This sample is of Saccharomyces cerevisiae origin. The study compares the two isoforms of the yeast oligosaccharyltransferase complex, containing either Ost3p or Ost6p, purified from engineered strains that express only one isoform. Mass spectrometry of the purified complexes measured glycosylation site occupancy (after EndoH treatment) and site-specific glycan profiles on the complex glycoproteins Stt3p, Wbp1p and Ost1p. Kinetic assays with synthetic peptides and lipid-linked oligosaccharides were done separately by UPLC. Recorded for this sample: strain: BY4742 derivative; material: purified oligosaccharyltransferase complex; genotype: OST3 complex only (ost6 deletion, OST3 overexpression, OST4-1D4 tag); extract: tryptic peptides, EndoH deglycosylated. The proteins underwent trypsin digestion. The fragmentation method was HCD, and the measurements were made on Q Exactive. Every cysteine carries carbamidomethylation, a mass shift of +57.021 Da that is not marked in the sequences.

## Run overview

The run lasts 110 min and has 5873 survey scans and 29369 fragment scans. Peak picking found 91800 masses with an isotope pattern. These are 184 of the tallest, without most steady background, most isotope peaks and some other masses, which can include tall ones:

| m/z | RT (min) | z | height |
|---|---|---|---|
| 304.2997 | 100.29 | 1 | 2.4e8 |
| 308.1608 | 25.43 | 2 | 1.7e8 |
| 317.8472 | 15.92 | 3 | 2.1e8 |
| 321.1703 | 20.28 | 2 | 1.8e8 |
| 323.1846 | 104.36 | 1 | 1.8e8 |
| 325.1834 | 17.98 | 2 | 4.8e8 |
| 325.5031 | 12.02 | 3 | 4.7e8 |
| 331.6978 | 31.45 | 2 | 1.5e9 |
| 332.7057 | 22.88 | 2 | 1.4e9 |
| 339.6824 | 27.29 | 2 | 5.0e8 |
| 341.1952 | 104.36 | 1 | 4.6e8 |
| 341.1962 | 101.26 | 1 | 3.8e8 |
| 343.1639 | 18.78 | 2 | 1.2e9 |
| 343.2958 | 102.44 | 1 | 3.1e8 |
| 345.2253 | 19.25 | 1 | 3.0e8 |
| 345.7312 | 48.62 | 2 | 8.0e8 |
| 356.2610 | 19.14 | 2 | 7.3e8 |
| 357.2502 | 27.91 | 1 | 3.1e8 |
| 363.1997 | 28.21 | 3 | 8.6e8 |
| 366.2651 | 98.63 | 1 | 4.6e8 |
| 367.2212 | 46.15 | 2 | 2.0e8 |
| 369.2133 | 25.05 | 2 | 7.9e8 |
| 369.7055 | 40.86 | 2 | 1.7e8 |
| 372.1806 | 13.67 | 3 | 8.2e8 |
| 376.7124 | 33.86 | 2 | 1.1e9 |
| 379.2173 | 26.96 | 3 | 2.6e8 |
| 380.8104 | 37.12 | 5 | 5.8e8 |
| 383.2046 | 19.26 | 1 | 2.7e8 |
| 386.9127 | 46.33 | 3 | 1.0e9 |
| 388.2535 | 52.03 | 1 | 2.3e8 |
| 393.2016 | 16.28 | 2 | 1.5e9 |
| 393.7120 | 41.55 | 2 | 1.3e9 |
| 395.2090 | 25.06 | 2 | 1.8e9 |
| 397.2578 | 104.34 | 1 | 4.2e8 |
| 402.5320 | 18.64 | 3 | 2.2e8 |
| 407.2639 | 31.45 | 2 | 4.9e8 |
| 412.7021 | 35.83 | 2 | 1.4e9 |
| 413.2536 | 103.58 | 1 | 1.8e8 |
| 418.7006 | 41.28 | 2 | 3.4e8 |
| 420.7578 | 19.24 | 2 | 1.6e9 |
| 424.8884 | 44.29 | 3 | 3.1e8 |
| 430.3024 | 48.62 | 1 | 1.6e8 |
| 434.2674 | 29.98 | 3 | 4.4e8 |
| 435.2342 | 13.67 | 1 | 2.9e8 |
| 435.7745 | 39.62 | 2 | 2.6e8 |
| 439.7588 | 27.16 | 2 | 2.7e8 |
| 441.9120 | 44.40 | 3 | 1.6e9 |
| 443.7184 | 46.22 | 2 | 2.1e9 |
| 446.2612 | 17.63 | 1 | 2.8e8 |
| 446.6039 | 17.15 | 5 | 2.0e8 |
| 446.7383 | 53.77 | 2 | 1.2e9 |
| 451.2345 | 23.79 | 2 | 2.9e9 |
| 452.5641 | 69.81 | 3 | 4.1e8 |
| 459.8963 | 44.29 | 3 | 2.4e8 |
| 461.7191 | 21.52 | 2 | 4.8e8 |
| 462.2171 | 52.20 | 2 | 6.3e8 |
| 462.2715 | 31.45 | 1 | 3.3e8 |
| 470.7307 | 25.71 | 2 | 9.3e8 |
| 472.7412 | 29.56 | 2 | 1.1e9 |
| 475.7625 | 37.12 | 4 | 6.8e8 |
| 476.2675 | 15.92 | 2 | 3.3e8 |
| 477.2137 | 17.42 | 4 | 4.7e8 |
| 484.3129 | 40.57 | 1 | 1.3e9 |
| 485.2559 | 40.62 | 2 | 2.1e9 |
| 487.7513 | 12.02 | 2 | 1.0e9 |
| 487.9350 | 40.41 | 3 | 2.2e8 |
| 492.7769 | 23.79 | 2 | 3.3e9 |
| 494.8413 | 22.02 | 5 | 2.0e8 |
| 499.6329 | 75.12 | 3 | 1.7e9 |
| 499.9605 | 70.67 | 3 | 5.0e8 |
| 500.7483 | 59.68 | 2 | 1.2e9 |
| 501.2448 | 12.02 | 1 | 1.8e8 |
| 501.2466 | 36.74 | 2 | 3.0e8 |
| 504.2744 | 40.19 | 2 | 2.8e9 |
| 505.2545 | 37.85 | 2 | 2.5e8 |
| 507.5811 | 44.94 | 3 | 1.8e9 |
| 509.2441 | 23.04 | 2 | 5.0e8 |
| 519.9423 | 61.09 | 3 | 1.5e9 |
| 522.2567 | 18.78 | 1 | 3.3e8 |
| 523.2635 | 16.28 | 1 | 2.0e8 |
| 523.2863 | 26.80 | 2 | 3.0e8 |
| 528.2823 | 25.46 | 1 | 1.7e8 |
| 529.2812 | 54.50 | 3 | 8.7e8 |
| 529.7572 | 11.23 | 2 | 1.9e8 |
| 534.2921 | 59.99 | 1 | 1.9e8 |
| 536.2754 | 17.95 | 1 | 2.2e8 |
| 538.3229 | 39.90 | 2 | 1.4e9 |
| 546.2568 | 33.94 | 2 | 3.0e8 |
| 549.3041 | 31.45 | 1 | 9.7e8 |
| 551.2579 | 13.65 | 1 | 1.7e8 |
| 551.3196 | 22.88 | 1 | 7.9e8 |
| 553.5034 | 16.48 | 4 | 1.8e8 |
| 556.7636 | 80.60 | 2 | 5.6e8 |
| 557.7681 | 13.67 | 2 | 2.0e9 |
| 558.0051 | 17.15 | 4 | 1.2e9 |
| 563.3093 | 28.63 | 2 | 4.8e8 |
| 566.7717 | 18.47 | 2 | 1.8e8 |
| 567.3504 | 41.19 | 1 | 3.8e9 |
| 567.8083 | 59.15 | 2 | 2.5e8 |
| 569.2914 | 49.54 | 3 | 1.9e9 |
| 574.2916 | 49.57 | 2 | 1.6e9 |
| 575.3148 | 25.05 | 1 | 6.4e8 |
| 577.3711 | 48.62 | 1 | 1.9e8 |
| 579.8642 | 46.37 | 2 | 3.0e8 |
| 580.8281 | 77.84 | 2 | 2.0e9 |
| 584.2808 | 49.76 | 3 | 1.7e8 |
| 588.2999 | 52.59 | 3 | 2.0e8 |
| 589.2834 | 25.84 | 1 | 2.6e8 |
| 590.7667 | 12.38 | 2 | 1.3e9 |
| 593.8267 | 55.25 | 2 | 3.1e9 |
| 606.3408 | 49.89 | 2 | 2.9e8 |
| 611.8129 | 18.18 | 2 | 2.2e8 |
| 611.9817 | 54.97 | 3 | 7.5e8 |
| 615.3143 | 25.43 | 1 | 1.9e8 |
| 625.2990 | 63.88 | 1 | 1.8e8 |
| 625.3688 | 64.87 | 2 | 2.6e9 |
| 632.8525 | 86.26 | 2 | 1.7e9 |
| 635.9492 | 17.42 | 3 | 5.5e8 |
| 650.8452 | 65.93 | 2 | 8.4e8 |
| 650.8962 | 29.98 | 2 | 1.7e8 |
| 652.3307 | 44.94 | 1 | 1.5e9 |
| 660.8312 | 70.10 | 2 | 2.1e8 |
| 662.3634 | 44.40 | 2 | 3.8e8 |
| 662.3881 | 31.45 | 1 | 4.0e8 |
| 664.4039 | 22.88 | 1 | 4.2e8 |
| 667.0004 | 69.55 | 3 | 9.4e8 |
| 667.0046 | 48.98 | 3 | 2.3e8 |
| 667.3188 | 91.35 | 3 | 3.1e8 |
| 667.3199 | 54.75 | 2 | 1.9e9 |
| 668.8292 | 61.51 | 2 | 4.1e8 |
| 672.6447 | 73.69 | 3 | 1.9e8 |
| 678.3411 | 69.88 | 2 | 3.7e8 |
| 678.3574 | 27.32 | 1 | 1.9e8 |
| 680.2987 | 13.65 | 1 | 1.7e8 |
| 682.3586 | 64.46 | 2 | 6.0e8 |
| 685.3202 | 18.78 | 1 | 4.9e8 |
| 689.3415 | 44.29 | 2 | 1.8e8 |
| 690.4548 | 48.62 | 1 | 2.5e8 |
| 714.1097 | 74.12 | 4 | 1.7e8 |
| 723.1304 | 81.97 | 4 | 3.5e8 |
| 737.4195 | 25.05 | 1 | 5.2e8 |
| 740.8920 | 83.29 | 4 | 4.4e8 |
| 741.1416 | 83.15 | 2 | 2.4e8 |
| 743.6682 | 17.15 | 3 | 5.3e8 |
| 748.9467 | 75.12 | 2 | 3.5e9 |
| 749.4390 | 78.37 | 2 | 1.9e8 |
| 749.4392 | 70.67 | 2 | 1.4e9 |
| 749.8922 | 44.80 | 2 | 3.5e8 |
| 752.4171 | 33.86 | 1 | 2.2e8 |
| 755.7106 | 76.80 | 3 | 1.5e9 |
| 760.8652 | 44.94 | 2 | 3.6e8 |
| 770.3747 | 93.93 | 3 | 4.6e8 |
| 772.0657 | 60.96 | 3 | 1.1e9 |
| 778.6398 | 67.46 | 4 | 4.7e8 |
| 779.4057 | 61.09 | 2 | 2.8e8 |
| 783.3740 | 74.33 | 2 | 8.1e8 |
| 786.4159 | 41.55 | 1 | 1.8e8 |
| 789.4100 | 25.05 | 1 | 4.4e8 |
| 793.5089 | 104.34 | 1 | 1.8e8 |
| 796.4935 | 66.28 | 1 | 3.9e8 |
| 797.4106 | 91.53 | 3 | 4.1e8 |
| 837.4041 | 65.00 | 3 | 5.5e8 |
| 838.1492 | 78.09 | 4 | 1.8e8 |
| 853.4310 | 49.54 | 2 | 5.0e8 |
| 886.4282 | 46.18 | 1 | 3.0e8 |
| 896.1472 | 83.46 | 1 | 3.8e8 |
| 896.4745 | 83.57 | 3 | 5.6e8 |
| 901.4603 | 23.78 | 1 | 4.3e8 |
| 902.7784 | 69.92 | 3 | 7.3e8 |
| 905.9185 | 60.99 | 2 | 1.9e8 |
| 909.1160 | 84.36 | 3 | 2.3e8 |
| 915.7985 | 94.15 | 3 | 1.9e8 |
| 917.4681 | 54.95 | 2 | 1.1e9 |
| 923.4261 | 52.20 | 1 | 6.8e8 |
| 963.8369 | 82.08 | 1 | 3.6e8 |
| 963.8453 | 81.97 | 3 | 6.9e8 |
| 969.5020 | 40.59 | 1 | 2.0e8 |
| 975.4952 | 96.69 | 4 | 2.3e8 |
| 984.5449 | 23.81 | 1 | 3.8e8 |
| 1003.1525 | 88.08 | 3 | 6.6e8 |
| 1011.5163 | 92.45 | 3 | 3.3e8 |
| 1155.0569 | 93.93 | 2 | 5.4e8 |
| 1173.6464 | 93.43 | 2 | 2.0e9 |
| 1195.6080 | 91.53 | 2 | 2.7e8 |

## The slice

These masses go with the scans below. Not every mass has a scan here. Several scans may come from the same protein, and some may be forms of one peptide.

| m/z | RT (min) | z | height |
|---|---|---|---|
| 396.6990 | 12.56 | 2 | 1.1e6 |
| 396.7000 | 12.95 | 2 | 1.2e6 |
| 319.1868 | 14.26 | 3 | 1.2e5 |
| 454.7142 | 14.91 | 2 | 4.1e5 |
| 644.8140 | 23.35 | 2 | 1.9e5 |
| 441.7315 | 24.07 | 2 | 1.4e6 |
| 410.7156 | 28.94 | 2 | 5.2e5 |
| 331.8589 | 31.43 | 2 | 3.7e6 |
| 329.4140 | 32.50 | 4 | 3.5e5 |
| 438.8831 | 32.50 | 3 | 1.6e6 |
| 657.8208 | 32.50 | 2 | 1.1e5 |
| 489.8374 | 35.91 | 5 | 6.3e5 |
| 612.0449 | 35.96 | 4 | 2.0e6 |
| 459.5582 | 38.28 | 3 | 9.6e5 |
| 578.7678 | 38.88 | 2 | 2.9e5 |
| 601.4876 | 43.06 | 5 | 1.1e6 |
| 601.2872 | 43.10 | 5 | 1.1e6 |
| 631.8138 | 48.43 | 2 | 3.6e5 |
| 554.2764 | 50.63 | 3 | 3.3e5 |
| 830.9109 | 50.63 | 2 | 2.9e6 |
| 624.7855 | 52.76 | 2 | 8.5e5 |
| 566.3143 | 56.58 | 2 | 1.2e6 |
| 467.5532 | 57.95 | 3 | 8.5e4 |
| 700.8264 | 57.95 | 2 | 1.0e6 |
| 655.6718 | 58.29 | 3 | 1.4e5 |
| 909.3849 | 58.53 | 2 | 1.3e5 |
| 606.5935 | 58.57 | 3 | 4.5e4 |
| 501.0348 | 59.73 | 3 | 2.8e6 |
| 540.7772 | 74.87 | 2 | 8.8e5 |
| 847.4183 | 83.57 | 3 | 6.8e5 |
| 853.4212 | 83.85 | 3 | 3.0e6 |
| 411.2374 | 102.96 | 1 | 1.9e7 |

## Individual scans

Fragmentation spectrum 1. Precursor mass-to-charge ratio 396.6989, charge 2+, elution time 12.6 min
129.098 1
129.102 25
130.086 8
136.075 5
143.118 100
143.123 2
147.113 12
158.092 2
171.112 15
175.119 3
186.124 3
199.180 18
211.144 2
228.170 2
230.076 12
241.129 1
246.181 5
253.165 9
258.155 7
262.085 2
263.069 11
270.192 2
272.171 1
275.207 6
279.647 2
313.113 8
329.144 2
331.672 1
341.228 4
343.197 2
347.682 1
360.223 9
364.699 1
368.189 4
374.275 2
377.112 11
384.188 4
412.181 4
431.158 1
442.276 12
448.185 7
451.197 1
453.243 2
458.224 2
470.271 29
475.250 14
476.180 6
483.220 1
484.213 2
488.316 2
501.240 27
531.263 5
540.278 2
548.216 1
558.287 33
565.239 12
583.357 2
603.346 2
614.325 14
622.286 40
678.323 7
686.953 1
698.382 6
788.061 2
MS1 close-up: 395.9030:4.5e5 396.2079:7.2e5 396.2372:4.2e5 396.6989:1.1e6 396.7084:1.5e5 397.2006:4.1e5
Candidate: GIM[Oxidation]DNVK
Conf.: 0.99
Fragment assignments:
- a2, 143.118
- y5, 622.286
- y5-CH4SO, 558.287
- y1-H2O, 129.102
- b2, 171.112
- y4, 475.250
- y1, 147.113
- internal-M[Oxidation]DN, 377.112
- y3, 360.223
- y1-NH3, 130.086
- internal-M[Oxidation]DNV, 476.180
- y2, 246.181
- y6++, 368.189
- y2-H2O, 228.170
- y4-NH3, 458.224
- y3-NH3, 343.197
- internal-DNV, 329.144
- parent-CH4SO++, 364.699
- b5-CH4SO, 483.220

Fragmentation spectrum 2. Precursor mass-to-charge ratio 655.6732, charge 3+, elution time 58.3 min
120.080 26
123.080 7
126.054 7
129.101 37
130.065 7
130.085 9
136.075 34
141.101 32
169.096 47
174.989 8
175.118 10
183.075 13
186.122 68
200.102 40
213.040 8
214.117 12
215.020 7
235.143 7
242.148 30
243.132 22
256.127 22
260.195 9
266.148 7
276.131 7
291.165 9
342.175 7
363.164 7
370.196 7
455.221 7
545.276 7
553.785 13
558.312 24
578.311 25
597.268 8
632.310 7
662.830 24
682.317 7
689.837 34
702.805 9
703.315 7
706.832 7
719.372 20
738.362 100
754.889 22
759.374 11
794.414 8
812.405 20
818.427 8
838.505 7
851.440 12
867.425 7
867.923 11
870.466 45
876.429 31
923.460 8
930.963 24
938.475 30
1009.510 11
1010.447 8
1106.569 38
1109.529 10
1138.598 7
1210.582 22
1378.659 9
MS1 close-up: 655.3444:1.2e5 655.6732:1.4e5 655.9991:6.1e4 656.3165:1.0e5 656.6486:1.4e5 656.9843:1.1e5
Candidate: LQFQANGVPASSSVSSIGSK as its M+1 isotope
Conf.: 0.85
Competing matches: LQFQAN[Deamidated]GVPASSSVSSIGSK 0.05
Either deamidation, or the instrument picked a heavier isotope.
Fragment assignments (first sequence):
- y12, 1106.569
- y1-H2O, 129.101
- b2, 242.148
- y10, 938.475
- immonium F, 120.080
- y6, 578.311
- y12++, 553.785
- y9, 851.440
- y11, 1009.510
- b7, 759.374
- y3, 291.165
- y1-NH3, 130.085
- y12-NH3++, 545.276

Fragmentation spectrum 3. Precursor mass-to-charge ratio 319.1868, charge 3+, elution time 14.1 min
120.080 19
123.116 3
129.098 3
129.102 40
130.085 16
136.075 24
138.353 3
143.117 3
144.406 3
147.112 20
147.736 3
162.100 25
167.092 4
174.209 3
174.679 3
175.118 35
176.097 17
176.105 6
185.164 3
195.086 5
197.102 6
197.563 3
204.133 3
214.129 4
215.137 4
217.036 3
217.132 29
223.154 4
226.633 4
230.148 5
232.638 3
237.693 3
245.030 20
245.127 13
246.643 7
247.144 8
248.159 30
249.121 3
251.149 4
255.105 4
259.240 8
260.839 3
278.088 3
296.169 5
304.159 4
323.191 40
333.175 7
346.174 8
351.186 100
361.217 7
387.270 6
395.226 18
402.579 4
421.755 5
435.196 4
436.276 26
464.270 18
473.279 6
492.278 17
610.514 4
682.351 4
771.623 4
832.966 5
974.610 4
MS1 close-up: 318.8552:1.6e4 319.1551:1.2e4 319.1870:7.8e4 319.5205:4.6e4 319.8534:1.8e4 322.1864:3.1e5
Candidate: RGHLPFTK
Conf.: 0.99
Fragment assignments:
- b3, 351.186
- a3, 323.191
- y1-H2O, 129.102
- y2, 248.159
- internal-PF-CO, 217.132
- a4, 436.276
- y1, 147.112
- immonium F, 120.080
- b4, 464.270
- y3, 395.226
- b3++, 176.097
- y4, 492.278
- y1-NH3, 130.085
- internal-PF, 245.127
- internal-PFT, 346.174
- y4++, 246.643
- b3-H2O, 333.175
- b2-NH3, 197.102
- internal-GH, 195.086
- y2-H2O, 230.148
- b2, 214.129
- internal-HL, 251.149
- b3-H2O++, 167.092
- internal-HL-CO, 223.154
- internal-FT, 249.121
- b4++, 232.638

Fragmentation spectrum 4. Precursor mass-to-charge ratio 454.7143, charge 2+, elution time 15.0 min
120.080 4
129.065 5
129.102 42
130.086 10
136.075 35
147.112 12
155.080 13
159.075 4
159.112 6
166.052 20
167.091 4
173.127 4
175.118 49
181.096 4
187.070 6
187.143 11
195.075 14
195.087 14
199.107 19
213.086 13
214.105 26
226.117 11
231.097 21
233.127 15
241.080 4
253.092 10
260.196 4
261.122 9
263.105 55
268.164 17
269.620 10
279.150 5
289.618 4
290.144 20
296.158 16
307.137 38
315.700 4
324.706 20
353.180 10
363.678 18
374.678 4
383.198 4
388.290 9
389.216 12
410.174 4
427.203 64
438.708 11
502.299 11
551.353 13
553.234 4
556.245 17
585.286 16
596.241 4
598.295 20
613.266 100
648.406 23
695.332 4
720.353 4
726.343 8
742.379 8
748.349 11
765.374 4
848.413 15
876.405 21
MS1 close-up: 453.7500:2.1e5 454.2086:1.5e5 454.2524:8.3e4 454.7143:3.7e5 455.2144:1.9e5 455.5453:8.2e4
Candidate: [Gln->pyro-Glu]-QAIGEHDR
Conf.: 0.99
Fragment assignments:
- y5, 613.266
- y3, 427.203
- y1, 175.118
- y5++, 307.137
- y2, 290.144
- y6++, 363.678
- a3, 268.164
- y4, 556.245
- b3, 296.158
- a2, 155.080
- y4-H2O++, 269.620
- b4, 353.180
- internal-HD, 253.092
- y6, 726.343
- internal-GE, 187.070
- y5-NH3, 596.241
- y3-NH3, 410.174
- internal-GE-CO, 159.075

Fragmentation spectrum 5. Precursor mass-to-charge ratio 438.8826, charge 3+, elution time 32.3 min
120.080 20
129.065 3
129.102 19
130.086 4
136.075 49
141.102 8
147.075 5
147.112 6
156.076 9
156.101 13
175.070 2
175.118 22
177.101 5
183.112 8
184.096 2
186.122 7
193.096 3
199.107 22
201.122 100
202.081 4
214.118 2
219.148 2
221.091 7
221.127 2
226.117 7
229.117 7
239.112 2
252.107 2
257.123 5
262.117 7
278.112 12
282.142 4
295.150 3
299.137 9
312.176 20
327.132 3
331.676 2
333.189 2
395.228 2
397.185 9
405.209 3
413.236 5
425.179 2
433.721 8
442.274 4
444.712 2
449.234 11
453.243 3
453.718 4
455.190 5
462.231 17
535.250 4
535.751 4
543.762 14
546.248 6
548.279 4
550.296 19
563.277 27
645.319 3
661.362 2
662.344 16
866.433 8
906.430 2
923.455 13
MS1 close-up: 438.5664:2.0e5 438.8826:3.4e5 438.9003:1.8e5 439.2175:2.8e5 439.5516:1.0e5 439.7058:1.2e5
Candidate: DIYGGFVNHHR
Conf.: 0.99
Fragment assignments:
- a2, 201.122
- immonium Y, 136.075
- y4, 563.277
- y1, 175.118
- immonium F, 120.080
- y2, 312.176
- y8++, 462.231
- y5, 662.344
- y9++, 543.762
- y8, 923.455
- internal-YGG, 278.112
- y3, 449.234
- y7++, 433.721
- y7, 866.433
- internal-GGF, 262.117
- b2, 229.117
- internal-YG, 221.091
- internal-VN-CO, 186.122
- y4-NH3, 546.248
- y9-NH3++ isotope, 535.751
- y4++, 282.142
- y8-NH3++, 453.718
- y9-NH3++, 535.250
- y2-NH3, 295.150
- internal-YG-CO, 193.096
- y6++, 405.209
- y5-NH3, 645.319
- internal-VN, 214.118
- internal-NH, 252.107
- internal-YGGF, 425.179
- y8-NH3, 906.430
- y5++, 331.676

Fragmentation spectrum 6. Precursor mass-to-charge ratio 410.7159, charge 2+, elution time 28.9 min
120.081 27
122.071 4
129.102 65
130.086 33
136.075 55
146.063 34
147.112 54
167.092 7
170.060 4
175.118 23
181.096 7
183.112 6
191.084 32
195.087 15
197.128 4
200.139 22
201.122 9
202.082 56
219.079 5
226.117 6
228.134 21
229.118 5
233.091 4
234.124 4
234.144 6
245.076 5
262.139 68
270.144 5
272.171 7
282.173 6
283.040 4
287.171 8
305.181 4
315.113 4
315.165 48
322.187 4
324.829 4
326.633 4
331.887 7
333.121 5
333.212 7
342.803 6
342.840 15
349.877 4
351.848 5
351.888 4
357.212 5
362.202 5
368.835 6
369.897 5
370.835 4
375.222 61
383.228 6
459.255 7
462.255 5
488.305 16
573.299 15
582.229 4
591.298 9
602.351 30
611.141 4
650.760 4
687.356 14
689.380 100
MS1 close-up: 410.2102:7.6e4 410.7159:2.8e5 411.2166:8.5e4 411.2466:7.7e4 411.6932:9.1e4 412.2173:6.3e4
Candidate: MSNILDK
Conf.: 0.99
Fragment assignments:
- y6, 689.380
- y2, 262.139
- y1-H2O, 129.102
- y3, 375.222
- internal-SN, 202.082
- y1, 147.112
- internal-SNI, 315.165
- y1-NH3, 130.086
- a2, 191.084
- y5, 602.351
- internal-NI-CO, 200.139
- internal-NI, 228.134
- y4, 488.305
- internal-LD-CO, 201.122
- b2, 219.079
- y3-H2O, 357.212
- b3, 333.121
- internal-LD, 229.118
- b3-H2O, 315.113

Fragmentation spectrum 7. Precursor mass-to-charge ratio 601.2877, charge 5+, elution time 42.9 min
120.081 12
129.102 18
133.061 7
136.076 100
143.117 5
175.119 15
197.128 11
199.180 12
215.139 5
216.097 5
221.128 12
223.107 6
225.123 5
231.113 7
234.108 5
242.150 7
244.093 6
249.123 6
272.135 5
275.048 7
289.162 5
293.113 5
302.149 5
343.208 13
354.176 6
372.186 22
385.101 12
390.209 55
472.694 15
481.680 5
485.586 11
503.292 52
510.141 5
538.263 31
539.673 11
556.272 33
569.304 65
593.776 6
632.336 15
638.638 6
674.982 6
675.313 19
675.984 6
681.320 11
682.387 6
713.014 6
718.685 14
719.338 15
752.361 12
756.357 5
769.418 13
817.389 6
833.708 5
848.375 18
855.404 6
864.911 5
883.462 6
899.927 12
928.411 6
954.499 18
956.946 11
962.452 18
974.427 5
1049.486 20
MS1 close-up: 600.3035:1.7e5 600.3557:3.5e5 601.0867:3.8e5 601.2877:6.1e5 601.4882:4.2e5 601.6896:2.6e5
Candidate: KNEPSYELQNAHSGLFHSSNEELTNR as its M+1 isotope
Conf.: 0.98
Fragment assignments:
- immonium Y, 136.076
- y3, 390.209
- y4, 503.292
- b5, 556.272
- b5-H2O, 538.263
- b3, 372.186
- y9, 1049.486
- y8, 962.452
- b7, 848.375
- b6, 719.338
- y5, 632.336
- y1, 175.119
- y19+++, 718.685
- y13++, 752.361
- y16++, 899.927
- immonium F, 120.081
- internal-LT-H2O, 197.128
- y17++, 956.946
- internal-LQ, 242.150
- y10++, 593.776
- y15-H2O++, 855.404
- b3-H2O, 354.176
- internal-NE, 244.093
- y2, 289.162
- internal-YE, 293.113
- internal-LT, 215.139
- y2-NH3, 272.135
- internal-TN, 216.097
- b22+++, 833.708

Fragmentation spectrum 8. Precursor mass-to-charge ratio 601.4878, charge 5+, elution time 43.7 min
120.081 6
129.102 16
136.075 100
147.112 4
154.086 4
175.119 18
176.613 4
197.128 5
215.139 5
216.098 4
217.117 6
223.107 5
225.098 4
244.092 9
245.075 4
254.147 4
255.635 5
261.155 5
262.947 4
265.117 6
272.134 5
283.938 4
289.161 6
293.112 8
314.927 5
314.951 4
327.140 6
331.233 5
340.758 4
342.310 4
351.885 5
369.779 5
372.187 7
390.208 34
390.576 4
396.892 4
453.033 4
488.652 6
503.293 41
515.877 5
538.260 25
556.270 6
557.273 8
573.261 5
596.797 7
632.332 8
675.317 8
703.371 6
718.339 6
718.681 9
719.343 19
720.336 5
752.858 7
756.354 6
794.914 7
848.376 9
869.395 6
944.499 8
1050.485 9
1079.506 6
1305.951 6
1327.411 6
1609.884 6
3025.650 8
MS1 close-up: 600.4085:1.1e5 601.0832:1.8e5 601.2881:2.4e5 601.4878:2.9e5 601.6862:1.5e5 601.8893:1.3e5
Candidate: KNEPSYELQNAHSGLFHSSNEELTNR as its M+2 isotope
Conf.: 0.80
Fragment assignments:
- immonium Y, 136.075
- y4, 503.293
- y3, 390.208
- b5-H2O, 538.260
- internal-PSYELQ isotope, 719.343
- y1, 175.119
- b7, 848.376
- y19+++, 718.681
- internal-NE, 244.092
- b5 isotope, 557.273
- y5, 632.332
- internal-YE, 293.112
- b3, 372.187
- b5, 556.270
- internal-YE-CO, 265.117
- immonium F, 120.081
- y2, 289.161
- internal-PSYELQ, 718.339
- internal-LT, 215.139
- y2-NH3, 272.134
- internal-LT-H2O, 197.128
- internal-TN, 216.098
- internal-HS, 225.098

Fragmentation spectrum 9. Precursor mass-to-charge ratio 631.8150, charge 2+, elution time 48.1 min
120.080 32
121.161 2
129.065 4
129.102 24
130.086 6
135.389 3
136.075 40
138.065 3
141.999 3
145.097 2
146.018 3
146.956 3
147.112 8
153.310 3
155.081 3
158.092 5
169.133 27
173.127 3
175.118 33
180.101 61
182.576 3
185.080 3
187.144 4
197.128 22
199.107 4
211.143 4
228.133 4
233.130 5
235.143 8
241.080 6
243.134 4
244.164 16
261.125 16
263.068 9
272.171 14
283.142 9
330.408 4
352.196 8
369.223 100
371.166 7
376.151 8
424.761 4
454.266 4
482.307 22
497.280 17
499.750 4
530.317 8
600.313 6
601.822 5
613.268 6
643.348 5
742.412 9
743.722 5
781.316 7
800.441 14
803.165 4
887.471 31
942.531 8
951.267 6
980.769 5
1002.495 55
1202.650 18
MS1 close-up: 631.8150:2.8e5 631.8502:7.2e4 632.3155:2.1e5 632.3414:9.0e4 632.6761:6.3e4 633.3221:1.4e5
Candidate: IM[Oxidation]DSGNFLPPR
Conf.: 0.99
Fragment assignments:
- y3, 369.223
- y9, 1002.495
- y1, 175.118
- immonium F, 120.080
- y8, 887.471
- b2-CH4SO, 197.128
- y4, 482.307
- b2, 261.125
- y7, 800.441
- y2, 272.171
- internal-M[Oxidation]D, 263.068
- y3-NH3, 352.196
- b3, 376.151
- b7, 781.316
- y1-NH3, 158.092
- a2, 233.130
- internal-LP, 211.143

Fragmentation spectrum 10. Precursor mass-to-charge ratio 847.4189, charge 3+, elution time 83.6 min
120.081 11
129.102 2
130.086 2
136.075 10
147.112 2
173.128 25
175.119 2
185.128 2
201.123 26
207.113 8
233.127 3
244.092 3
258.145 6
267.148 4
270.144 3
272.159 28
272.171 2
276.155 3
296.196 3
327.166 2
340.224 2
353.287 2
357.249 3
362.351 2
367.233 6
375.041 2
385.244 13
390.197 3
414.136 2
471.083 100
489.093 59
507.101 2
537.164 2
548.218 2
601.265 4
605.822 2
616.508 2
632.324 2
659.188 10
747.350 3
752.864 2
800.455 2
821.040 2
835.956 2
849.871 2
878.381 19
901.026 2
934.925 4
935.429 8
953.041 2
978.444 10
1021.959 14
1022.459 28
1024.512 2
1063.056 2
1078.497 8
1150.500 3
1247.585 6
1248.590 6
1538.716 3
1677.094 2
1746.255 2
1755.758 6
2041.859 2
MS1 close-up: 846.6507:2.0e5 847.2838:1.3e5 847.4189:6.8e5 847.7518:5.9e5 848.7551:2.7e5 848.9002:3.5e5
Candidate: SLALLSSLGCYQD[Dehydrated]GFAKDEINEK
Conf.: 0.80
Fragment assignments:
- y18++ isotope, 1022.459
- b3, 272.159
- b2, 201.123
- a2, 173.128
- y15++, 878.381
- y18++, 1021.959
- b4, 385.244
- immonium F, 120.081
- immonium Y, 136.075
- y17++, 978.444
- y19++, 1078.497
- y16++ isotope, 935.429
- b4-H2O, 367.233
- y11 isotope, 1248.590
- y15, 1755.758
- y2-H2O, 258.145
- y11, 1247.585
- y16++, 934.925
- y3, 390.197
- a4, 357.249
- y6, 747.350
- y2, 276.155
- y13, 1538.716
- internal-NE, 244.092
- y1, 147.112
- y5, 632.324
- y14++, 849.871
- y1-NH3, 130.086
- y1-H2O, 129.102
- internal-LA, 185.128

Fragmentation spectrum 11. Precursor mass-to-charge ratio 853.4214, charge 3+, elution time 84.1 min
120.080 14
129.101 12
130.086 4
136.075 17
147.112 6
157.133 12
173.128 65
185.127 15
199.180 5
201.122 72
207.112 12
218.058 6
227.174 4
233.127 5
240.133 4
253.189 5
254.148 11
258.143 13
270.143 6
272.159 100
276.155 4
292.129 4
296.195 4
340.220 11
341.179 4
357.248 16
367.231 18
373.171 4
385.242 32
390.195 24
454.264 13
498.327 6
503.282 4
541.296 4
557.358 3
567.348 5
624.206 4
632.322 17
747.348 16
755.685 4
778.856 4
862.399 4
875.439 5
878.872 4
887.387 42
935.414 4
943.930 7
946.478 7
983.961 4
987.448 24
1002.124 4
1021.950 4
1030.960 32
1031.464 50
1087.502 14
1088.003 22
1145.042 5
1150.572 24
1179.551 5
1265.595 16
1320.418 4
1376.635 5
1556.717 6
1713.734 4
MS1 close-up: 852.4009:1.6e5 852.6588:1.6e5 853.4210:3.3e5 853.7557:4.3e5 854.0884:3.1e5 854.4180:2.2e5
Candidate: SLALLSSLGCYQDGFAKDEINEK
Conf.: 0.99
Fragment assignments:
- b3, 272.159
- b2, 201.122
- a2, 173.128
- y18++ isotope, 1031.464
- y15++, 887.387
- y18++, 1030.960
- b4, 385.242
- y17++, 987.448
- y3, 390.195
- y10, 1150.572
- y19++ isotope, 1088.003
- b4-H2O, 367.231
- y5, 632.322
- immonium Y, 136.075
- y11, 1265.595
- a4, 357.248
- y6, 747.348
- internal-LA, 185.127
- y19++, 1087.502
- immonium F, 120.080
- y2-H2O, 258.143
- y1-H2O, 129.101
- internal-LA-CO, 157.133
- b3-H2O, 254.148
- y16++, 943.930
- y8, 946.478
- b5, 498.327
- internal-GC, 218.058
- y1, 147.112
- y13, 1556.717
- y12-NH3, 1376.635
- y7, 875.439
- b6-H2O, 567.348
- internal-LL-CO, 199.180
- y1-NH3, 130.086
- internal-LL, 227.174
- y2, 276.155
- y13++, 778.856
- y18-H2O++, 1021.950
- y16-NH3++, 935.414
- y4, 503.282
- y15-NH3++, 878.872
- y3-NH3, 373.171
- internal-YQ, 292.129

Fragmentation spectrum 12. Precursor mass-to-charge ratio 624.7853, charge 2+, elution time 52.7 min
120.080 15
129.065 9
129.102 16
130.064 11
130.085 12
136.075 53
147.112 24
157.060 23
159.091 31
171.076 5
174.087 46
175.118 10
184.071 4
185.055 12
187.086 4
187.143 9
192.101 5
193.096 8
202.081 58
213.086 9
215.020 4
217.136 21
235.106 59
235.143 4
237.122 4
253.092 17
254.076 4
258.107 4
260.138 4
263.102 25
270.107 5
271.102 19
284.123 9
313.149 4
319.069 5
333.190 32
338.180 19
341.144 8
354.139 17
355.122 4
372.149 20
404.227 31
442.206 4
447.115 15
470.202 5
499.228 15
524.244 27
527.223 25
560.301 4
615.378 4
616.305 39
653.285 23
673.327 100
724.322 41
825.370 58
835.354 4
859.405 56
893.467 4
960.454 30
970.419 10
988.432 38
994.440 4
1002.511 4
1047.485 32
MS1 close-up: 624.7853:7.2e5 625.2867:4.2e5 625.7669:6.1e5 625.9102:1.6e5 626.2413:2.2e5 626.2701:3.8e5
Candidate: NSSTWGPDAWK
Conf.: 0.99
Fragment assignments:
- y6, 673.327
- b2, 202.081
- y7, 859.405
- a2, 174.087
- y5, 616.305
- y2, 333.190
- y9, 1047.485
- y3, 404.227
- immonium W, 159.091
- y8, 960.454
- y9++, 524.244
- y1, 147.112
- b4-H2O, 372.149
- b3-H2O, 271.102
- y1-H2O, 129.102
- y1-NH3, 130.085
- b2-NH3, 185.055
- internal-PDA, 284.123
- internal-PD, 213.086
- internal-GPDA, 341.144
- internal-GPD, 270.107
- internal-PDAW, 470.202
- internal-TWGP, 442.206
- b2-H2O, 184.071

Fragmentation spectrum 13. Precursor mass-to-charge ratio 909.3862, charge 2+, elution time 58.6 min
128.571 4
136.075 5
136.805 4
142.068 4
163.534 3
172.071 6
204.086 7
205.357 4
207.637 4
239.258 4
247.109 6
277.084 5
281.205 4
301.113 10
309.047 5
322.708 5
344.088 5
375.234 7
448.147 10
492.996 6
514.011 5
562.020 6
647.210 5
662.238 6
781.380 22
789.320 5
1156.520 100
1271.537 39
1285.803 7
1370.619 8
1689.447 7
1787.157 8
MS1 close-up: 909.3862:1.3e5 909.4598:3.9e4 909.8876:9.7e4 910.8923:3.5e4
Candidate: NGEM[Oxidation]VDPYDYENSLR
Conf.: 0.99
Fragment assignments:
- y9, 1156.520
- y10, 1271.537
- y6, 781.380
- b4, 448.147
- b3, 301.113
- y11, 1370.619
- y3, 375.234
- b2, 172.071
- internal-M[Oxidation]V, 247.109
- b6, 662.238
- internal-EM[Oxidation], 277.084
- immonium Y, 136.075

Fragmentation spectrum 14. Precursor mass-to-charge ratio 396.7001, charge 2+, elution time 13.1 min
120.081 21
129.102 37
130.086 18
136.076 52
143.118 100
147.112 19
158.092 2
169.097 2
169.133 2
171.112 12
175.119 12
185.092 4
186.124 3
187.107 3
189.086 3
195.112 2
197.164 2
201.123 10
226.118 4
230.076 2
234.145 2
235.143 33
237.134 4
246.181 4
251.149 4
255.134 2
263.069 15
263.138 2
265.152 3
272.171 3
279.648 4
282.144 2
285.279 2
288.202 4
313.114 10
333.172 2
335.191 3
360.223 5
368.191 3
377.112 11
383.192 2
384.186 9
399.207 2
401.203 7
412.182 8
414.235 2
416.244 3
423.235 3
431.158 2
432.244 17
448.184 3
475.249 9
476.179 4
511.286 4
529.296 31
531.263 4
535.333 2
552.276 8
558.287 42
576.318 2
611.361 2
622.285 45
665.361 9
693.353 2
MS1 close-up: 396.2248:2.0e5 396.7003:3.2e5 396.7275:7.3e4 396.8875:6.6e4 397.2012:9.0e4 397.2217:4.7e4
The same precursor as scan 1. Shared peaks include that scan's b2, y1, y2, y3, y4, y5 and y6++.
Candidate: GIM[Oxidation]DNVK
Conf.: 0.99
Fragment assignments:
- a2, 143.118
- y5, 622.285
- y5-CH4SO, 558.287
- y1-H2O, 129.102
- y1, 147.112
- y1-NH3, 130.086
- b2, 171.112
- internal-M[Oxidation]DN, 377.112
- y4, 475.249
- y3, 360.223
- internal-M[Oxidation]DNV, 476.179
- y2, 246.181
- y6++, 368.191

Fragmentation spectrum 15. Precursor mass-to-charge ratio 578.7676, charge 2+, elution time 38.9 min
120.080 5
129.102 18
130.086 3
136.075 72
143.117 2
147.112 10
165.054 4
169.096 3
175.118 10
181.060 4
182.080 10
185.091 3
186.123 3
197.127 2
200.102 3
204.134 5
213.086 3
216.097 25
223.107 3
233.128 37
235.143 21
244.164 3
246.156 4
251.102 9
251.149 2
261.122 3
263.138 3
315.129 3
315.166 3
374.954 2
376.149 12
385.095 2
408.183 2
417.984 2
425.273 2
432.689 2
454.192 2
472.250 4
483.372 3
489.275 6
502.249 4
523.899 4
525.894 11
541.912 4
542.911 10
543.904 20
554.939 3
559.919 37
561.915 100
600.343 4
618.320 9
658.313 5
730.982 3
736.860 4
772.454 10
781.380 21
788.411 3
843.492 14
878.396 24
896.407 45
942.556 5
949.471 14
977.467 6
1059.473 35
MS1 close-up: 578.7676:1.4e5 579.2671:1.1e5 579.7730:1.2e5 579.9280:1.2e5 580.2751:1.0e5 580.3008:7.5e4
Candidate: PYDYENSLR
Conf.: 0.99
Fragment assignments:
- immonium Y, 136.075
- y7, 896.407
- a2, 233.128
- y8, 1059.473
- y7-H2O, 878.396
- y6, 781.380
- b3, 376.149
- y1, 175.118
- y5, 618.320
- y4, 489.275
- y4-NH3, 472.250
- internal-NSL, 315.166
- b2, 261.122

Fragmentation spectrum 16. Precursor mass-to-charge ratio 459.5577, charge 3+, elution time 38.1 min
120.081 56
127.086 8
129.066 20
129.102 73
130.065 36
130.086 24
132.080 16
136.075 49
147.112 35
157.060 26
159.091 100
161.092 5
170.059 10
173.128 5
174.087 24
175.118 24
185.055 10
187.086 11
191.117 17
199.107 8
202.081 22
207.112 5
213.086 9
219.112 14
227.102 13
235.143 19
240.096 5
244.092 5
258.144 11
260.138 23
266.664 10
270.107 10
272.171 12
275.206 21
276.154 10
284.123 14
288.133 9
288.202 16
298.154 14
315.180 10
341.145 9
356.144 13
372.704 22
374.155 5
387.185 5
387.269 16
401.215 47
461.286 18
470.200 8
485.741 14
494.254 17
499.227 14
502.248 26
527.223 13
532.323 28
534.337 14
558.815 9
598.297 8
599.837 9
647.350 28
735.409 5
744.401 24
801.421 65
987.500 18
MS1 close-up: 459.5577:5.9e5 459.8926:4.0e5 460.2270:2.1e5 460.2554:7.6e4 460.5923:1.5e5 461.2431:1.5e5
Against scan 12, this peptide measures about 128.10 Da heavier. Shared peaks include that scan's b2 and y1. Moved by the same mass: scan 12's y2 to 461.286 (y3 here), y3 to 532.323 (y4 here), y5 to 744.401 (y6 here), y6 to 801.421 (y7 here), y7 to 987.500 (y8 here).
Candidate: NSSTWGPDAWKK
Conf.: 0.99
Fragment assignments:
- immonium W, 159.091
- y1-H2O, 129.102
- y7, 801.421
- y7++, 401.215
- y1, 147.112
- y5, 647.350
- y4, 532.323
- a2, 174.087
- y6, 744.401
- y1-NH3, 130.086
- internal-TW-CO, 260.138
- b2, 202.081
- y6++, 372.704
- y2, 275.206
- y3, 461.286
- y8, 987.500
- y8++, 494.254
- internal-PDA, 284.123
- y8-NH3++, 485.741
- internal-WK, 315.180
- internal-GPD, 270.107
- y4++, 266.664
- b2-NH3, 185.055
- internal-TW, 288.133
- internal-PD, 213.086
- internal-GPDA, 341.145
- internal-PDAW, 470.200
- internal-PDAWK, 598.297

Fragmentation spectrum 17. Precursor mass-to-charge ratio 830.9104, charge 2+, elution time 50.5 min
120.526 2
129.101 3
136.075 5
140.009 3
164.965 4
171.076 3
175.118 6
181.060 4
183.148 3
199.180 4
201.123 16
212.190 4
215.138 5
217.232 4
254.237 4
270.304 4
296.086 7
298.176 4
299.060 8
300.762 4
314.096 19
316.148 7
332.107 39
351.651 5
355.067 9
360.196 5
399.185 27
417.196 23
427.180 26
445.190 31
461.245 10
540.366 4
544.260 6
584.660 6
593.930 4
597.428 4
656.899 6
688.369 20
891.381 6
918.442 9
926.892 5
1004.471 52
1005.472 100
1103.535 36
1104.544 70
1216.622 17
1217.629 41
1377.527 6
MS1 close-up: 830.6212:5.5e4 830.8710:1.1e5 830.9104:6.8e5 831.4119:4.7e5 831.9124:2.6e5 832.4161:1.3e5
Candidate: ESDIIVSNDNLTANR
Conf.: 0.99
Fragment assignments:
- y9, 1004.471
- b3, 332.107
- y10, 1103.535
- b4, 445.190
- b4-H2O, 427.180
- a4, 417.196
- y6, 688.369
- b3-H2O, 314.096
- y11, 1216.622
- y4, 461.245
- internal-SDI, 316.148
- y1, 175.118
- y3, 360.196

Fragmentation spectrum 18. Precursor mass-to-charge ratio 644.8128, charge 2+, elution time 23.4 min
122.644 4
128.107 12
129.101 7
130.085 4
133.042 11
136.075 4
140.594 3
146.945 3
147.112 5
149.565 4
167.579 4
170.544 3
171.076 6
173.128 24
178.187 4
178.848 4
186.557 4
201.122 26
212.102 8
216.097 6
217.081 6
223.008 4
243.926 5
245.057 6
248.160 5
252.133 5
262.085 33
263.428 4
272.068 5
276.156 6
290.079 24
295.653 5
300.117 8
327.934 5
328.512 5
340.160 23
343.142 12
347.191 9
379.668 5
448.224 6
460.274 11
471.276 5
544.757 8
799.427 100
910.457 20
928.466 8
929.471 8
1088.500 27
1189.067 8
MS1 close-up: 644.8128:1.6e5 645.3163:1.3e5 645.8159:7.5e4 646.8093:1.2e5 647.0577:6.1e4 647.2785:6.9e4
Candidate: VTCEPNQLAEK
Conf.: 0.99
Fragment assignments:
- y7, 799.427
- internal-TC, 262.085
- y9, 1088.500
- b2, 201.122
- internal-CE, 290.079
- a2, 173.128
- internal-PNQ, 340.160
- y8-H2O, 910.457
- b3-H2O, 343.142
- immonium C(cam), 133.042
- y4, 460.274
- y3, 347.191
- y8 isotope, 929.471
- y9++, 544.757
- y8, 928.466
- internal-PN, 212.102
- y1-H2O, 129.101
- y2, 276.156
- internal-CE-H2O, 272.068
- y1, 147.112
- y1-NH3, 130.085

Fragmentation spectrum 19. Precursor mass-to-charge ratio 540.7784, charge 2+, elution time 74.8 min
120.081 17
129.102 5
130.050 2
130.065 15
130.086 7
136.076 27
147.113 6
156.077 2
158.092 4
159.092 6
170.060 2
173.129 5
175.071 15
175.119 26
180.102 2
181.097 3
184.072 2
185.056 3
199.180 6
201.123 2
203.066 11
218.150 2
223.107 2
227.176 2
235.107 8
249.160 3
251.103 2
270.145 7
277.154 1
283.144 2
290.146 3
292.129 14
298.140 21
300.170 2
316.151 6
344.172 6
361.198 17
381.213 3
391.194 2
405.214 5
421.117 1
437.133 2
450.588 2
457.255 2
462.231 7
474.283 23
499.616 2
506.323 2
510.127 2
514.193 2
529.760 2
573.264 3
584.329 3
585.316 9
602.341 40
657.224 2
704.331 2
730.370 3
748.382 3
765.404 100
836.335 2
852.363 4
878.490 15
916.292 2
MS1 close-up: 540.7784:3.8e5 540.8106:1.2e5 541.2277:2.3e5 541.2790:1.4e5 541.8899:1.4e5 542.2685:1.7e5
Candidate: DSIYQLWR
Conf.: 0.99
Fragment assignments:
- y5, 765.404
- y4, 602.341
- immonium Y, 136.076
- y1, 175.119
- y3, 474.283
- b3-H2O, 298.140
- y2, 361.198
- a2, 175.071
- y6, 878.490
- internal-YQ, 292.129
- b2, 203.066
- y4-NH3, 585.316
- y2-NH3, 344.172
- immonium W, 159.092
- b3, 316.151
- internal-IYQ, 405.214
- internal-SI-CO, 173.129
- y1-NH3, 158.092
- y5-NH3, 748.382
- internal-IY-CO, 249.160
- y4-H2O, 584.329
- b2-H2O, 185.056
- internal-LW, 300.170
- y3-NH3, 457.255
- internal-SI, 201.123
- internal-IY, 277.154

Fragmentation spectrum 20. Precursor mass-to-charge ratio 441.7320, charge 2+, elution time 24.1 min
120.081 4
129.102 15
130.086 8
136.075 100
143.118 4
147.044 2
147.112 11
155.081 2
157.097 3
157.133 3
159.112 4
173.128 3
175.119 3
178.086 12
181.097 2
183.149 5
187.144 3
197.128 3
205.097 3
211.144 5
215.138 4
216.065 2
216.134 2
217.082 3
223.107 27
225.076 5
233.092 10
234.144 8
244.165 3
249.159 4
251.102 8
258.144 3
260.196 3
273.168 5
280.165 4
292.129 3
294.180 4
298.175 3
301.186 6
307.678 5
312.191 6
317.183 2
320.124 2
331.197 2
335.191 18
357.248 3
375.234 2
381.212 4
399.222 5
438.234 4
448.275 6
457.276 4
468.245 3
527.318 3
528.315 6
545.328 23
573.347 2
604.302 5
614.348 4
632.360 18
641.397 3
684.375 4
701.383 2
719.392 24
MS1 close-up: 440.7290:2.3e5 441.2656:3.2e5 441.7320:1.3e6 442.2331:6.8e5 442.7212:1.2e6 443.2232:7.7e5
Candidate: YSSPLTSK
Conf.: 0.99
Fragment assignments:
- immonium Y, 136.075
- a2, 223.107
- y7, 719.392
- y5, 545.328
- y6, 632.360
- y3, 335.191
- y1-H2O, 129.102
- y1, 147.112
- b2-H2O, 233.092
- y1-NH3, 130.086
- y2, 234.144
- b2, 251.102
- internal-PLT, 312.191
- y4, 448.275
- y5++, 273.168
- internal-SPLT, 399.222
- y6-H2O++, 307.678
- internal-PL, 211.144
- internal-PL-CO, 183.149
- internal-LT, 215.138
- internal-PLT-H2O, 294.180
- internal-SPL-H2O, 280.165
- y6-H2O, 614.348
- internal-LT-H2O, 197.128
- y5-H2O, 527.318
- internal-SPL, 298.175
- internal-LT-CO, 187.144
- b3-H2O, 320.124
- y7-H2O, 701.383
- y3-H2O, 317.183
- y2-H2O, 216.134

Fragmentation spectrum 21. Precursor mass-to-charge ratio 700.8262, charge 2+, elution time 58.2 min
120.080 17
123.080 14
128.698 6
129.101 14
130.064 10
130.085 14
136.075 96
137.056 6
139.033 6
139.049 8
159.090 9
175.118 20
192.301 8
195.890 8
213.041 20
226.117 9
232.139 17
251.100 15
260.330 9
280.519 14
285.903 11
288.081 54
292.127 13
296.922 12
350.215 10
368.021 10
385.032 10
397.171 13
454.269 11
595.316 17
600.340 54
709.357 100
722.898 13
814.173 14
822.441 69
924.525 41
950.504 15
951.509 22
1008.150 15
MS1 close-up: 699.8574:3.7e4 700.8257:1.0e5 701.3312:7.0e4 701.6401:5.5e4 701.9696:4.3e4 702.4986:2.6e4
Candidate: GDDYQINSYLGR
Conf.: 0.99
Fragment assignments:
- y6, 709.357
- immonium Y, 136.075
- y7, 822.441
- b3, 288.081
- y1, 175.118
- y5, 595.316
- y2, 232.139
- internal-SY, 251.100
- y8, 950.504
- internal-YQ, 292.127

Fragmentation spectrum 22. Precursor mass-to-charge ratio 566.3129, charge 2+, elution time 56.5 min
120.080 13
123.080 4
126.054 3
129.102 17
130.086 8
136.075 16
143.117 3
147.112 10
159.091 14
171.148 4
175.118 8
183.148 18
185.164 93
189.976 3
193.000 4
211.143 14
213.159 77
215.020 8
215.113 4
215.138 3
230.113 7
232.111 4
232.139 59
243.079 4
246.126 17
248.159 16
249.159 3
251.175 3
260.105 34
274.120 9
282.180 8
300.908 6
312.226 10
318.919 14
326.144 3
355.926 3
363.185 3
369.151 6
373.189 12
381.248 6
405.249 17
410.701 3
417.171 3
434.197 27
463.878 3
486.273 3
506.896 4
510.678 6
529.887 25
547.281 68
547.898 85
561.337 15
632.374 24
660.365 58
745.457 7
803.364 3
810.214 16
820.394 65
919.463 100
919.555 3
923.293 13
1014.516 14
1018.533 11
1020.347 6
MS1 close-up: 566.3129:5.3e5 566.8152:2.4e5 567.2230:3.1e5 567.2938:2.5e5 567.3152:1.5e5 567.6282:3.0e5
Candidate: IVVCIISDGR
Conf.: 0.99
Fragment assignments:
- y8, 919.463
- a2, 185.164
- b2, 213.159
- y5, 547.281
- y7, 820.394
- y2, 232.139
- y6, 660.365
- internal-VC, 260.105
- y4, 434.197
- internal-CI-CO, 246.126
- internal-VCI, 373.189
- y9, 1018.533
- b3, 312.226
- internal-CI, 274.120
- y1, 175.118
- internal-VC-CO, 232.111
- y2-NH3, 215.113
- y4-NH3, 417.171
- y7-NH3, 803.364
- internal-VCII, 486.273
- y7++, 410.701

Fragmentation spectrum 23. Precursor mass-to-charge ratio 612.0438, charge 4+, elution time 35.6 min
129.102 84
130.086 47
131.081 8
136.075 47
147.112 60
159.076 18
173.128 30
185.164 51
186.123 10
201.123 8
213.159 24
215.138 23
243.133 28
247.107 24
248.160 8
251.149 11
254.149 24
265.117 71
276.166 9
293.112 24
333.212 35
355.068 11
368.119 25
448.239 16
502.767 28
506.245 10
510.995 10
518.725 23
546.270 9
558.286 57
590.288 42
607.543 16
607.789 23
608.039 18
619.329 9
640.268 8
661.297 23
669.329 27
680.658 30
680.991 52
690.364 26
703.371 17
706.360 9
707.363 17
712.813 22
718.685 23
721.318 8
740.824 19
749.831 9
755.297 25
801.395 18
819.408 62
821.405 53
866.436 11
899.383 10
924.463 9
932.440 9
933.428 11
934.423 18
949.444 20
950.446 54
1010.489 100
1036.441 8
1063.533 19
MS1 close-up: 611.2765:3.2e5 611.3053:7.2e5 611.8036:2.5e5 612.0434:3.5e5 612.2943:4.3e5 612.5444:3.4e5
Candidate: EYLHDDSRPVNDGKEELDSVK
Conf.: 0.99
Fragment assignments:
- y1-H2O, 129.102
- a2, 265.117
- y7, 819.408
- y1, 147.112
- y15+++, 558.286
- y18+++ isotope, 680.991
- immonium Y, 136.075
- y1-NH3, 130.086
- y3, 333.212
- y18+++, 680.658
- internal-EL, 243.133
- y9++, 502.767
- y6, 690.364
- b6-H2O, 755.297
- internal-HDD, 368.119
- b2, 293.112
- internal-EL-CO, 215.138
- parent-NH3++++, 607.789
- b13-H2O++, 740.824
- parent-NH3++++ isotope, 608.039
- y7-H2O, 801.395
- parent-H2O++++, 607.543
- y4, 448.239
- internal-LH, 251.149
- internal-GK, 186.123
- y13-H2O++, 706.360
- b13++, 749.831
- b5-H2O, 640.268
- b12++, 721.318

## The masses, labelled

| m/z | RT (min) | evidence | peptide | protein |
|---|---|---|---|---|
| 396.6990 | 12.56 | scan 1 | GIM[Oxidation]DNVK | CHS1 |
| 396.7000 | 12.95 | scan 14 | GIM[Oxidation]DNVK | CHS1 |
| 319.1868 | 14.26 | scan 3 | RGHLPFTK | FTR1 |
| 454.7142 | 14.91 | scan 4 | [Gln->pyro-Glu]-QAIGEHDR | FTR1 |
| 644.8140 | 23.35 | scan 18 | VTCEPNQLAEK | CHS1 |
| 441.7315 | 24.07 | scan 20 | YSSPLTSK | CWH43 |
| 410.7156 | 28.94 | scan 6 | MSNILDK | CHS1 |
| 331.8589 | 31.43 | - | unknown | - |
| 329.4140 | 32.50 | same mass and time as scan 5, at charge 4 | DIYGGFVNHHR | CHS1 |
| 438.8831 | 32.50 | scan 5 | DIYGGFVNHHR | CHS1 |
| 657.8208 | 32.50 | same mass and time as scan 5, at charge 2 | DIYGGFVNHHR | CHS1 |
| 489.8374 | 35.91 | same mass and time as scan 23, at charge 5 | EYLHDDSRPVNDGKEELDSVK | CHS1 |
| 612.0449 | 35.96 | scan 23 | EYLHDDSRPVNDGKEELDSVK | CHS1 |
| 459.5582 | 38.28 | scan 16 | NSSTWGPDAWKK | CHS1 |
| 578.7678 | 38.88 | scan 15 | PYDYENSLR | CHS1 |
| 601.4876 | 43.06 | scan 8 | KNEPSYELQNAHSGLFHSSNEELTNR as its M+2 isotope (uncertain) | CHS1, if the peptide is right |
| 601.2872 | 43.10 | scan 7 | KNEPSYELQNAHSGLFHSSNEELTNR as its M+1 isotope | CHS1 |
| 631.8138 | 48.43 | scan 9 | IM[Oxidation]DSGNFLPPR | YIF1 |
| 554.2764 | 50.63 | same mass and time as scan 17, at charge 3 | ESDIIVSNDNLTANR | CHS1 |
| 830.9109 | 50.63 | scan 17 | ESDIIVSNDNLTANR | CHS1 |
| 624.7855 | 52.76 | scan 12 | NSSTWGPDAWK | CHS1 |
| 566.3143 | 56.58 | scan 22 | IVVCIISDGR | CHS1 |
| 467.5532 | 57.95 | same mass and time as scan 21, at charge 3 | GDDYQINSYLGR | CHS1 |
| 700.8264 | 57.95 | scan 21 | GDDYQINSYLGR | CHS1 |
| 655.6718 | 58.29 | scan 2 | LQFQANGVPASSSVSSIGSK as its M+1 isotope | CHS1 |
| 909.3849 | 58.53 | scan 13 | NGEM[Oxidation]VDPYDYENSLR | CHS1 |
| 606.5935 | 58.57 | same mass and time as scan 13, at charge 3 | NGEM[Oxidation]VDPYDYENSLR | CHS1 |
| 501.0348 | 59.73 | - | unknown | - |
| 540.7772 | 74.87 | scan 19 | DSIYQLWR | CHS1 |
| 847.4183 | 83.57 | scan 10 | SLALLSSLGCYQD[Dehydrated]GFAKDEINEK (uncertain) | CHS1, if the peptide is right |
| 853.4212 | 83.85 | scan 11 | SLALLSSLGCYQDGFAKDEINEK | CHS1 |
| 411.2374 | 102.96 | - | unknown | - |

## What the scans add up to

- Scans 1, 2, 5, 6, 7, 11, 12, 13, 14, 15, 16, 17, 18, 19, 21, 22 and 23: 16 peptides of Chitin synthase 1 (CHS1, P08004). These scans cover residues 17-42, 91-101, 246-272, 281-301, 332-366, 421-431, 468-474, 481-502, 509-531, 610-617 and 656-662 of its 1131 residues. Scans 8 and 10 may belong here too.
- Scans 3 and 4: 2 peptides of Plasma membrane iron permease (FTR1, P40088). These scans cover residues 34-41 and 318-325 of its 404 residues.